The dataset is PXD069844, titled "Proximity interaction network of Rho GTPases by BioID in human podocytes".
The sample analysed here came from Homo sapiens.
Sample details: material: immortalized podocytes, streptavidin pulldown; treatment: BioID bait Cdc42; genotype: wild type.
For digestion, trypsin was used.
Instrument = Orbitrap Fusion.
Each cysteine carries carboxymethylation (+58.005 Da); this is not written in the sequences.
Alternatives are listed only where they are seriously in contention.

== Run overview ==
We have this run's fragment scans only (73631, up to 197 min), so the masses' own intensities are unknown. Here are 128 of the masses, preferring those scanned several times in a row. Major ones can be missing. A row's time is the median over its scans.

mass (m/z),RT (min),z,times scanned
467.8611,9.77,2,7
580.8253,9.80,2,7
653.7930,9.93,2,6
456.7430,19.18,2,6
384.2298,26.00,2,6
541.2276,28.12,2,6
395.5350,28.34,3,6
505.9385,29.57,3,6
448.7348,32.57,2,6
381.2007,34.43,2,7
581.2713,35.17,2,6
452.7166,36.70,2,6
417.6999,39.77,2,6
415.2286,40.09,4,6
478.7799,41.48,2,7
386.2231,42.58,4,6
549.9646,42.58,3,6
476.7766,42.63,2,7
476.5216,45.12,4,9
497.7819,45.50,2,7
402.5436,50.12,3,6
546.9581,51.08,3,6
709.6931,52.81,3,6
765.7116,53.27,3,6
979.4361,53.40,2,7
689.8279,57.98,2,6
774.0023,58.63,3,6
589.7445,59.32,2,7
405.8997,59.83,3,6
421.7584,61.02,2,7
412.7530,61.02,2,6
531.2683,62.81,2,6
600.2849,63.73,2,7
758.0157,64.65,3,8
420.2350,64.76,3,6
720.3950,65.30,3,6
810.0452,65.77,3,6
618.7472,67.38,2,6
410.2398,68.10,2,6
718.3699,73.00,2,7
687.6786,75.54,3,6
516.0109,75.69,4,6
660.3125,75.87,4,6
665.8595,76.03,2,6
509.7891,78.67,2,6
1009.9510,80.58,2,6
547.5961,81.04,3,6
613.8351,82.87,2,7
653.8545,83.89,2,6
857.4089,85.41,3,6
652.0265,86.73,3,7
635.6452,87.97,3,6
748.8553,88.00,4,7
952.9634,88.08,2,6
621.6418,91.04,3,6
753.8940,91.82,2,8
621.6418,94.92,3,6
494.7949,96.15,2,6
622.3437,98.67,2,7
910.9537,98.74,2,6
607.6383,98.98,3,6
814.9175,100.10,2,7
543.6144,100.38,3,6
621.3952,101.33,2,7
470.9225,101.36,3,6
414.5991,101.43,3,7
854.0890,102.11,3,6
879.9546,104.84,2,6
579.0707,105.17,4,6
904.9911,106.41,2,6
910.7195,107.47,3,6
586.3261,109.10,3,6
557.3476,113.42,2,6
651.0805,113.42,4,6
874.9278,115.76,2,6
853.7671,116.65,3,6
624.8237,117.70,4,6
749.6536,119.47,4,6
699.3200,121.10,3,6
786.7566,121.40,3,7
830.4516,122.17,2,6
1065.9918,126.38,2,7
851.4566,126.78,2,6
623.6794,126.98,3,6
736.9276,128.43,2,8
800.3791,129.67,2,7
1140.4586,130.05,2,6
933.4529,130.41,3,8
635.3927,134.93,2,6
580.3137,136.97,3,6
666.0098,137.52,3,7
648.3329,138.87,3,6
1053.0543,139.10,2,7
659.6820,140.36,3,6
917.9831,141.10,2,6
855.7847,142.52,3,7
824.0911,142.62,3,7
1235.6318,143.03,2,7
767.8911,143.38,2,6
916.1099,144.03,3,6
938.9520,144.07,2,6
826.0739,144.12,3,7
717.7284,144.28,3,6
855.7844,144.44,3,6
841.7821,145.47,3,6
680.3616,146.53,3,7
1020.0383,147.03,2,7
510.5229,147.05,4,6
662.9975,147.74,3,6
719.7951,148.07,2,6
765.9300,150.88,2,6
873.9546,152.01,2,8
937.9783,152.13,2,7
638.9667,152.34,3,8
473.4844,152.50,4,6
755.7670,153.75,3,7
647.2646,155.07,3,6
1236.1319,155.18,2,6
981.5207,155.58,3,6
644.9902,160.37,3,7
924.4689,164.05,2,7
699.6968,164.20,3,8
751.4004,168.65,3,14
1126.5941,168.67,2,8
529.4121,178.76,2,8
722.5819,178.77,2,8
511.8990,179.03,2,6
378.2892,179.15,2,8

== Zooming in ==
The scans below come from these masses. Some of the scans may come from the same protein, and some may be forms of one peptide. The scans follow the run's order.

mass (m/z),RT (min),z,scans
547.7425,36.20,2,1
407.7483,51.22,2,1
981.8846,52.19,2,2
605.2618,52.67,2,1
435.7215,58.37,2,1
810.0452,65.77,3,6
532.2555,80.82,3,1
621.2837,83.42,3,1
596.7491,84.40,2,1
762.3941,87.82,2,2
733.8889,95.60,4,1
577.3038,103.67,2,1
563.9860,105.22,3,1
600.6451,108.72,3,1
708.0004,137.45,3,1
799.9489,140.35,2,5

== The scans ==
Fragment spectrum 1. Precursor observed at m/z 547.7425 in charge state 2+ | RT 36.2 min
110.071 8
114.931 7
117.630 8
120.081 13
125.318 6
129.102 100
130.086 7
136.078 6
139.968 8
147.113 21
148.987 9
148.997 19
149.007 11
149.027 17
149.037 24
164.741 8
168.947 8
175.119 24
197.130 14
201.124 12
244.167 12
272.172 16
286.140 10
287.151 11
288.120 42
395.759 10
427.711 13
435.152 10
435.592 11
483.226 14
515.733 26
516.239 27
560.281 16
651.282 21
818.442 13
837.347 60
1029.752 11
Candidate: unassigned

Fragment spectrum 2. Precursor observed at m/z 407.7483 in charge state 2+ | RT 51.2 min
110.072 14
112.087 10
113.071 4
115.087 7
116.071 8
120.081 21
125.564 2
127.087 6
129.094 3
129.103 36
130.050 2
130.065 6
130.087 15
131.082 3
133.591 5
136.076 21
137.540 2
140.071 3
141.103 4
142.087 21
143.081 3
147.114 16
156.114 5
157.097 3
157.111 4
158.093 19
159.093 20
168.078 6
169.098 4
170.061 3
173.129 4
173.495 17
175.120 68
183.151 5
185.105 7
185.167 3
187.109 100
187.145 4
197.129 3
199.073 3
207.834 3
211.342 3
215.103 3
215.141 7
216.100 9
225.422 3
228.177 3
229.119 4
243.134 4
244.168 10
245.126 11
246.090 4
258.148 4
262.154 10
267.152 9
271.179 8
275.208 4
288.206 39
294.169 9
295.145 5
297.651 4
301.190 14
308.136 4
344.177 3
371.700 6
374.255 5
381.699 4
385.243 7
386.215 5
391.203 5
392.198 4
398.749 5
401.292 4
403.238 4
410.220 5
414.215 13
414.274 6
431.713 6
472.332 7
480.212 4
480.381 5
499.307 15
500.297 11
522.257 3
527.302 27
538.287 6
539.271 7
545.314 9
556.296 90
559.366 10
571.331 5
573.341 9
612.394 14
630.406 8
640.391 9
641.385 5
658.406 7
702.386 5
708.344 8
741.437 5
Candidate: [Formyl]-RASAILR - highly likely
Fragment matches: y1 = 175.120, y2 = 288.206, y3 = 401.292, y4 = 472.332, y5 = 559.366, y6 = 630.406, b1 = 185.105, b4 = 414.215, b5 = 527.302, b6 = 640.391, y1-NH3 = 158.093, y2-NH3 = 271.179, y6-H2O = 612.394, a1 = 157.111, a5 = 499.307, prec-H2O^2 = 398.749, Imm-R-NH3 = 112.087

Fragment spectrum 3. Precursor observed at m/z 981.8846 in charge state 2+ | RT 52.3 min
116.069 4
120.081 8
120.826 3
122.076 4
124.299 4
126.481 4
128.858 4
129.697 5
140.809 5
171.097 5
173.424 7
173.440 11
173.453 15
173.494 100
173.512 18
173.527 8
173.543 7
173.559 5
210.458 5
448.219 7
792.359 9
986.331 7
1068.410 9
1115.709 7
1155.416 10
Candidate: TSFSQEQSCDSAGEGSER - about even
Fragment matches: y4 = 448.219, y8 = 792.359, y10 = 1068.410, y11 = 1155.416, Imm-F = 120.081

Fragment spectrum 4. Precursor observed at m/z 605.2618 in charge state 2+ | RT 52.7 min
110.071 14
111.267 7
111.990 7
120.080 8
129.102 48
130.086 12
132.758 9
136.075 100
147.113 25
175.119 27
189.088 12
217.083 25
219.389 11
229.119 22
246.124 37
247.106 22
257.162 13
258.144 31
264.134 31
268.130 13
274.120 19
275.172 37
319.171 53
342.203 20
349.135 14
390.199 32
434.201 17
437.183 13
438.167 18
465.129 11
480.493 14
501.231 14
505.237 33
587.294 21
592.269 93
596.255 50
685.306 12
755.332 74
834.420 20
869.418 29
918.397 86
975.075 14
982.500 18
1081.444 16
Candidate: QYYYSADGSR - almost certain
Fragment matches: y1 = 175.119, y3 = 319.171, y4 = 434.201, y5 = 505.237, y6 = 592.269, y7 = 755.332, y8 = 918.397, b2-H2O = 274.120, b3-H2O = 437.183, b3-NH3 = 438.167, a2 = 264.134, prec-H2O^2 = 596.255, Imm-Y = 136.075

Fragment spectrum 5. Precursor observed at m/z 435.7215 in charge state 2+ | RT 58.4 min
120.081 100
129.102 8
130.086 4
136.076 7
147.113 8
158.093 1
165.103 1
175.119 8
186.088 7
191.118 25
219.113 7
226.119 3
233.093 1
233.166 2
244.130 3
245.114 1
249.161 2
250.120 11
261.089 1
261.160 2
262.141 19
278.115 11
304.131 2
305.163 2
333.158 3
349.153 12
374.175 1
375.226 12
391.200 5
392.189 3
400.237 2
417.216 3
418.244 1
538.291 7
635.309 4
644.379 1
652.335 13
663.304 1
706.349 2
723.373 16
Candidate: FANYIDK - almost certain
Fragment matches: y1 = 147.113, y2 = 262.141, y3 = 375.226, y4 = 538.291, y5 = 652.335, y6 = 723.373, b2 = 219.113, b3 = 333.158, y1-H2O = 129.102, y1-NH3 = 130.086, y2-H2O = 244.130, y2-NH3 = 245.114, y5-NH3 = 635.309, y6-NH3 = 706.349, a2 = 191.118, a3 = 305.163, AN-CO internal = 158.093, AN internal = 186.088, NY-CO internal = 250.120, NY internal = 278.115, ANY internal = 349.153, NYI internal = 391.200, Imm-F = 120.081, Imm-Y = 136.076

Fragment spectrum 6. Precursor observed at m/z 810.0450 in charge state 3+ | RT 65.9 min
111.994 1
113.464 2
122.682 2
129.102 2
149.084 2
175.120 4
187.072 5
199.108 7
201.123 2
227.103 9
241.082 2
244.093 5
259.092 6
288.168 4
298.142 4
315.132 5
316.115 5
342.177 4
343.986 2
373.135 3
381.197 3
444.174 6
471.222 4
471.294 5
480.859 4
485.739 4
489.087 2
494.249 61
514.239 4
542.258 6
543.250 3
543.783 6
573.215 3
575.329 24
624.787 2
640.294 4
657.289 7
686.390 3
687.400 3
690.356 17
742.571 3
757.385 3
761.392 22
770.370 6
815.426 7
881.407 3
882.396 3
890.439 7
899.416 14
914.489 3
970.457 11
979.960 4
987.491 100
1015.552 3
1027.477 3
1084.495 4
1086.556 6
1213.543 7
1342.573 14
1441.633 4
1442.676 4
Candidate: LRMREELSAAPM[Oxidation]DWMQEYR - about even; or LRMREELSAAPMDWM[Oxidation]QEYR - about even
Fragment matches for the first candidate: y1 = 175.120, y4^2 = 298.142, y10 = 1342.573, b3^2 = 201.123, b5 = 686.390, b6 = 815.426, b8 = 1015.552, b9 = 1086.556, b9^2 = 543.783

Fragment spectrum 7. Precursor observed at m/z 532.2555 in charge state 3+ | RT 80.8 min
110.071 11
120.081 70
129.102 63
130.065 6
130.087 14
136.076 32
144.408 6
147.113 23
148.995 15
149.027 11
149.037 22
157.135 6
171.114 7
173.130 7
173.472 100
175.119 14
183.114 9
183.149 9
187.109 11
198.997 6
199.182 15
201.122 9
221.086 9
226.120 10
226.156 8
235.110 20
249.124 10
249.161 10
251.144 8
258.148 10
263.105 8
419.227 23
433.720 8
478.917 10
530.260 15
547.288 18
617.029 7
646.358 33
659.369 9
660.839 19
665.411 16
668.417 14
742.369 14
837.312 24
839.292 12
Candidate: no peptide assigned

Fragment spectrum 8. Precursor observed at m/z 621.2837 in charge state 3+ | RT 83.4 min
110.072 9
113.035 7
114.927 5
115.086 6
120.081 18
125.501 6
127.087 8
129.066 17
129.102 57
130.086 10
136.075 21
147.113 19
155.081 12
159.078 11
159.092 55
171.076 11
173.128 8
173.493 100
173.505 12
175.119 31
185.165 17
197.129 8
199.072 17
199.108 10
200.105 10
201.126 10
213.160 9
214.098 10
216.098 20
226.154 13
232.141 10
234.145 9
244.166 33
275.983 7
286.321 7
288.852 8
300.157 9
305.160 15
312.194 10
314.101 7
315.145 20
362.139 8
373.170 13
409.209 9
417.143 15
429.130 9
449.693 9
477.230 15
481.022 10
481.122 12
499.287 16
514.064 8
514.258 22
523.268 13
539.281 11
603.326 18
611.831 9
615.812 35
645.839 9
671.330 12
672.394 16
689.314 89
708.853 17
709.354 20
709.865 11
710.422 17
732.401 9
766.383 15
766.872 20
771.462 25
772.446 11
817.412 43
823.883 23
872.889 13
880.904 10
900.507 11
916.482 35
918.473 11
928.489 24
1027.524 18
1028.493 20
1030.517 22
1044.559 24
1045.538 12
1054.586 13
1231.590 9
Candidate: TNDDWWQVKPDENSK - almost certain
Fragment matches: y1 = 147.113, y2 = 234.145, y4 = 477.230, y6 = 689.314, y7 = 817.412, y7^2 = 409.209, y8 = 916.482, y10^2 = 615.812, y11^2 = 708.853, y13^2 = 823.883, y14^2 = 880.904, b2 = 216.098, y1-H2O = 129.102, y1-NH3 = 130.086, y9-NH3 = 1027.524, y9-NH3^2 = 514.258, b2-NH3 = 199.072, b3-NH3 = 314.101, b4-NH3 = 429.130, DDW internal = 417.143, Imm-W = 159.092, y11^2 iso1 = 709.354

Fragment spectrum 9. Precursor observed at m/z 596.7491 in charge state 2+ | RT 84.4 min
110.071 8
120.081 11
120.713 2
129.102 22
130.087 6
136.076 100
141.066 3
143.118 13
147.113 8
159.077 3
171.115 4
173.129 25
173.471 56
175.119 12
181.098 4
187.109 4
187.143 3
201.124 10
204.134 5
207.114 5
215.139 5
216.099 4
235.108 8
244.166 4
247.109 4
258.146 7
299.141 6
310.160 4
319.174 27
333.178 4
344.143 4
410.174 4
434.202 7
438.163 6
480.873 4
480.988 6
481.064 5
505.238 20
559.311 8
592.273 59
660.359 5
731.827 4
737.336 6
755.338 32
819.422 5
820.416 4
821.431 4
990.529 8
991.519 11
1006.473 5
Relative to scan 4, this peptide measures about 17.03 Da lighter. The peaks in common include scan 4's y1, y3, y4, y5, y6 and y7.
Candidate: [Gln->pyro-Glu]-QYYYSADGSR - almost certain
Fragment matches: y1 = 175.119, y3 = 319.174, y4 = 434.202, y5 = 505.238, y6 = 592.273, y7 = 755.338, b3 = 438.163, y7-H2O = 737.336, a2 = 247.109, a3 = 410.174, SA-H2O internal = 141.066, SA internal = 159.077, Imm-Y = 136.076

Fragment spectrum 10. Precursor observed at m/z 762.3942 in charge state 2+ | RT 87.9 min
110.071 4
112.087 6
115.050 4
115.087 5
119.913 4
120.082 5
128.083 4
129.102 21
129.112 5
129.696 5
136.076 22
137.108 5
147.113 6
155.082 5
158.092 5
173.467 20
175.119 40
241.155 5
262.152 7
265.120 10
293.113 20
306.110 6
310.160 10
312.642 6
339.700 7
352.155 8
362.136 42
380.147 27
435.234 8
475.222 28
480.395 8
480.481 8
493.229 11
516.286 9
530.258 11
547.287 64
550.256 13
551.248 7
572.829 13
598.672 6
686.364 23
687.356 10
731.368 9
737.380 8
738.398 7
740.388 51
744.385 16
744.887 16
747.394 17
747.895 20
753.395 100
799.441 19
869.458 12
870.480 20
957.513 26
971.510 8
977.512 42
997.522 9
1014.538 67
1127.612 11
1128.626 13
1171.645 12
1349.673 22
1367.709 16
Candidate: [Formyl]-TYSLGSALRPSTSR - highly likely
Fragment matches: y1 = 175.119, y2 = 262.152, y5 = 547.287, y10^2 = 516.286, y11^2 = 572.829, b2 = 293.113, b3 = 380.147, b4 = 493.229, b5 = 550.256, b9 = 977.512, b13 = 1349.673, y1-NH3 = 158.092, y5-NH3 = 530.258, y6-NH3 = 686.364, y7-NH3 = 799.441, y8-NH3 = 870.480, y9-NH3 = 957.513, y10-NH3 = 1014.538, y11-NH3 = 1127.612, b3-H2O = 362.136, b4-H2O = 475.222, a2 = 265.120, a3 = 352.155, prec-H2O^2 = 753.395, Imm-R-NH3 = 112.087, Imm-Y = 136.076

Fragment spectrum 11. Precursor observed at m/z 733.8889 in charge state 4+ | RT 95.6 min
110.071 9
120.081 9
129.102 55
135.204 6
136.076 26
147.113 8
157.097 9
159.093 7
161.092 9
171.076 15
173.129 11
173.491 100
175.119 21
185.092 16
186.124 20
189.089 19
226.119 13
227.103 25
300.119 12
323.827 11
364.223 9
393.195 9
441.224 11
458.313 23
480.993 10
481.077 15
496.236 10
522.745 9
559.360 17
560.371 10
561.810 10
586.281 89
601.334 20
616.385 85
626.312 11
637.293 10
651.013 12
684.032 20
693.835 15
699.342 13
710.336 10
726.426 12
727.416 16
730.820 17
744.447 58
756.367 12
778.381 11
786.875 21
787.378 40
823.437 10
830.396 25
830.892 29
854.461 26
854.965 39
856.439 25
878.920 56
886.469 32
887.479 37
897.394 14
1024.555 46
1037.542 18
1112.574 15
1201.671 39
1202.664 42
Candidate: STENVNKLPELSSFGKPSSSVQGTGLIR - highly likely
Fragment matches: y1 = 175.119, y4 = 458.313, y5 = 559.360, y6 = 616.385, y7 = 744.447, y12 = 1201.671, y12^2 = 601.334, y17^2 = 854.461, b2 = 189.089, b8 = 886.469, b10 = 1112.574, y7-H2O = 726.426, y7-NH3 = 727.416, b2-H2O = 171.076, b3-H2O = 300.119, b7-NH3 = 756.367, a2 = 161.092, Imm-F = 120.081, y17^2 iso1 = 854.965

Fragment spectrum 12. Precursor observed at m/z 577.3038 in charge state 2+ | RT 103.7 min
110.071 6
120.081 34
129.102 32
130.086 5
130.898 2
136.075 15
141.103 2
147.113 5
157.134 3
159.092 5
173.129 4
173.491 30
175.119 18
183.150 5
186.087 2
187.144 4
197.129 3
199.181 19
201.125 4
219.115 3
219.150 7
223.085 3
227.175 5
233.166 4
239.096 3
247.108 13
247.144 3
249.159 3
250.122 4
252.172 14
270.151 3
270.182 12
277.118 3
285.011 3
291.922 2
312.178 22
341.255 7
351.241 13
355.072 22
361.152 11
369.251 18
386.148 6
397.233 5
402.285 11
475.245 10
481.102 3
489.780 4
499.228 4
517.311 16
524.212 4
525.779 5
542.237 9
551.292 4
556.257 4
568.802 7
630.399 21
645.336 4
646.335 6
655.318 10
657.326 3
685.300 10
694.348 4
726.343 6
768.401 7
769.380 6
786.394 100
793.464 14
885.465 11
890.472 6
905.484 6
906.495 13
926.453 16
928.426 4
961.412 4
Candidate: [Formyl]-FANYIDKVR - highly likely
Fragment matches: y1 = 175.119, y3 = 402.285, y4 = 517.311, y5 = 630.399, y6 = 793.464, y6^2 = 397.233, y8^2 = 489.780, b2 = 247.108, b3 = 361.152, b4 = 524.212, y7-NH3 = 890.472, a2 = 219.115, Imm-F = 120.081, Imm-Y = 136.075

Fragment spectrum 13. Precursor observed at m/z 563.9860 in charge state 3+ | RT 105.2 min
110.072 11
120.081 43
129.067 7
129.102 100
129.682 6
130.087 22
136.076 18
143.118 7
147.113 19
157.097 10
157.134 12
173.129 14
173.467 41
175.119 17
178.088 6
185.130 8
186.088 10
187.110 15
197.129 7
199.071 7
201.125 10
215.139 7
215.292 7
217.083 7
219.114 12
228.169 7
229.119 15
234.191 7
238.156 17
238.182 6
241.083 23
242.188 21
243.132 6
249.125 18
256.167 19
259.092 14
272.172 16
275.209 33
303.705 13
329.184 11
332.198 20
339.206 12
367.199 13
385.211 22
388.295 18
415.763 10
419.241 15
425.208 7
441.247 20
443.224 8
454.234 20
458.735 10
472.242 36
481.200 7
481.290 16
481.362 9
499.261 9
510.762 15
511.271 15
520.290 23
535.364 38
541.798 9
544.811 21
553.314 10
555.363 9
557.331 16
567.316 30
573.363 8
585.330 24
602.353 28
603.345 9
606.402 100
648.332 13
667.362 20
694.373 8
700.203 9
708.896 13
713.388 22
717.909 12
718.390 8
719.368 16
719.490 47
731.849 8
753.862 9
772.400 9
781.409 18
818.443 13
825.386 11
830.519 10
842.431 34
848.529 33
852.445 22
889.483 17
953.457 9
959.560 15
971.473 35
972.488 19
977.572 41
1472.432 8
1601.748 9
Candidate: [Formyl]-KVESLQEEIAFLKK - highly likely
Fragment matches: y1 = 147.113, y2 = 275.209, y3 = 388.295, y4 = 535.364, y5 = 606.402, y5^2 = 303.705, y6 = 719.490, y7 = 848.529, y8 = 977.572, y9^2 = 553.314, b1 = 157.097, b2 = 256.167, b3 = 385.211, b4 = 472.242, b5 = 585.330, b6 = 713.388, b7 = 842.431, b8 = 971.473, y1-NH3 = 130.087, y7-H2O = 830.519, y7-H2O^2 = 415.763, y8-H2O = 959.560, y9-NH3^2 = 544.811, y12-H2O^2 = 708.896, b2-H2O = 238.156, b3-H2O = 367.199, b4-H2O = 454.234, b5-H2O = 567.316, b8-H2O = 953.457, a1 = 129.102, a2 = 228.169, a5 = 557.331, IA-CO internal = 157.134, SL-CO internal = 173.129, IA internal = 185.130, ES-H2O internal = 199.071, SL internal = 201.125, ES internal = 217.083, AF internal = 219.114, VE internal = 229.119, EE-H2O internal = 241.083, LK internal = 242.188, EE internal = 259.092, SLQ internal = 329.184, IAF internal = 332.198, Imm-F = 120.081

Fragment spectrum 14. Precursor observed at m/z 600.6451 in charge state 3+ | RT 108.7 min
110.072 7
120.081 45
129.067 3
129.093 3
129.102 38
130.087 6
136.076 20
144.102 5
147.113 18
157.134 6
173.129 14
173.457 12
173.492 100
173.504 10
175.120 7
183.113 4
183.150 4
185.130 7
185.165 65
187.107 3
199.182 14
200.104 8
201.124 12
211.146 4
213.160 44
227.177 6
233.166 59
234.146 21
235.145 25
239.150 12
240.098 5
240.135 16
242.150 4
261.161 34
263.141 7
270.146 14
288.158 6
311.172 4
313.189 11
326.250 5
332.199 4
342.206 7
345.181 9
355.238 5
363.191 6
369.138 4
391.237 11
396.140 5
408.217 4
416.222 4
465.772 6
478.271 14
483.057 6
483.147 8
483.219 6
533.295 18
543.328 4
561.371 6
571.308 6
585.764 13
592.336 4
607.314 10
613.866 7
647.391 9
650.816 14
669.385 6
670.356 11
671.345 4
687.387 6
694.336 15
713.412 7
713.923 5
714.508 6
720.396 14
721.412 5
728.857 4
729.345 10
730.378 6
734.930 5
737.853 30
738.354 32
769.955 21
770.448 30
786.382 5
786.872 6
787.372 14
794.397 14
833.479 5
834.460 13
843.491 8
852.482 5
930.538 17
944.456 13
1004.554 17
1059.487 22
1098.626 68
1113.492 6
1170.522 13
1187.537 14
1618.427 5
Candidate: VLISSLQDCLHGIESK - almost certain
Fragment matches: y1 = 147.113, y2 = 234.146, y3 = 363.191, y5 = 533.295, y6 = 670.356, y8 = 944.456, y9 = 1059.487, y10 = 1187.537, y11^2 = 650.816, y12^2 = 694.336, y13^2 = 737.853, y14^2 = 794.397, b2 = 213.160, b3 = 326.250, y1-H2O = 129.102, y1-NH3 = 130.087, y3-H2O = 345.181, y10-NH3 = 1170.522, y10-NH3^2 = 585.764, y13-H2O^2 = 728.857, y13-NH3^2 = 729.345, a2 = 185.165, ISS-H2O internal = 270.146, ISS internal = 288.158, Imm-H = 110.072, y13^2 iso1 = 738.354
Probably co-isolated: IFLAQKPAPLLESPFK (3+), giving b2 = 261.161, y3 = 391.237, y4 = 478.271, y5 = 607.314, y6 = 720.396, y7 = 833.479, y8 = 930.538, y10 = 1098.626

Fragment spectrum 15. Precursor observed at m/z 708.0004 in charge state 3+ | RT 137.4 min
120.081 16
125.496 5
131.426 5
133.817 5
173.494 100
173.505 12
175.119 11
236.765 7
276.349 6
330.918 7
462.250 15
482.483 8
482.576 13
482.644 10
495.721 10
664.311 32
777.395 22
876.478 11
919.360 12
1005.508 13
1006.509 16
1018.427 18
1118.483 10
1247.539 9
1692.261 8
Candidate: FFEDHENVVEVLSDWTR - highly likely
Fragment matches: y1 = 175.119, y3 = 462.250, y5 = 664.311, y6 = 777.395, y8 = 1005.508, b7 = 919.360, b8 = 1018.427, Imm-F = 120.081, y8 iso1 = 1006.509

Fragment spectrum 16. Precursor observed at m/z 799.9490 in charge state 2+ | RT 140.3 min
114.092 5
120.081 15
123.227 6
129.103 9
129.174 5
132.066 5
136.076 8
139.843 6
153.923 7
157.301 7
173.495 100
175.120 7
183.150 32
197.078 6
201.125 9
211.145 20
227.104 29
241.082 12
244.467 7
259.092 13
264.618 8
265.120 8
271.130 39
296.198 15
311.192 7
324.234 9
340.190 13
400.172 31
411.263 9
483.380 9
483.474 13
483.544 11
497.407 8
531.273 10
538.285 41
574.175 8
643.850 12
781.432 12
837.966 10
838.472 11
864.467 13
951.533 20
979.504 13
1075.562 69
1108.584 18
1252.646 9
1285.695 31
Candidate: ISLPLPNFSS[Formyl]LNLR - less likely; or ISLPLPNFS[Formyl]SLNLR - less likely
Fragment matches for the first candidate: y1 = 175.120, y7 = 864.467, y9 = 1075.562, y9^2 = 538.285, y11 = 1285.695, b2 = 201.125, b4 = 411.263, b3-H2O = 296.198, b9-H2O = 951.533, Imm-F = 120.081

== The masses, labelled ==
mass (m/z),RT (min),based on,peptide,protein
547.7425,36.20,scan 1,unknown,-
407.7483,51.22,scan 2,[Formyl]-RASAILR,RPL28
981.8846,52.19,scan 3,TSFSQEQSCDSAGEGSER (uncertain),"ARHGAP12, if the peptide is right"
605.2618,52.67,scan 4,QYYYSADGSR,ARHGAP12
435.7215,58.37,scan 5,FANYIDK,VIM
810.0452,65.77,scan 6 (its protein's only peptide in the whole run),LRMREELSAAPM[Oxidation]DWMQEYR (site uncertain),TEDC2 (rests on one peptide)
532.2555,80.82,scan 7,unknown,-
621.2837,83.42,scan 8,TNDDWWQVKPDENSK,ARHGAP12
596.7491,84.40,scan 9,[Gln->pyro-Glu]-QYYYSADGSR,ARHGAP12
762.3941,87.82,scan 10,[Formyl]-TYSLGSALRPSTSR,VIM
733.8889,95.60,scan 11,STENVNKLPELSSFGKPSSSVQGTGLIR,ARHGAP12
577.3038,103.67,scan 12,[Formyl]-FANYIDKVR,VIM
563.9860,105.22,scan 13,[Formyl]-KVESLQEEIAFLKK,VIM
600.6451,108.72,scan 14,VLISSLQDCLHGIESK,CPSF6
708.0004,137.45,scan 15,FFEDHENVVEVLSDWTR,APBB1IP
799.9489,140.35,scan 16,ISLPLPNFSS[Formyl]LNLR (only a guess),"VIM, if the peptide is right"

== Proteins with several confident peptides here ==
- Scans 4, 8, 9 and 11: 3 peptides of Rho GTPase-activating protein 12 (ARHGAP12, Q8IWW6). These scans cover residues 46-60, 103-130 and 374-383 of its 846 residues. Scan 3 may belong here too.
- Scans 5, 10, 12 and 13: 4 peptides of Vimentin (VIM, P08670). These scans cover residues 37-50, 114-122 and 223-236 of its 466 residues. Scan 16 may belong here too.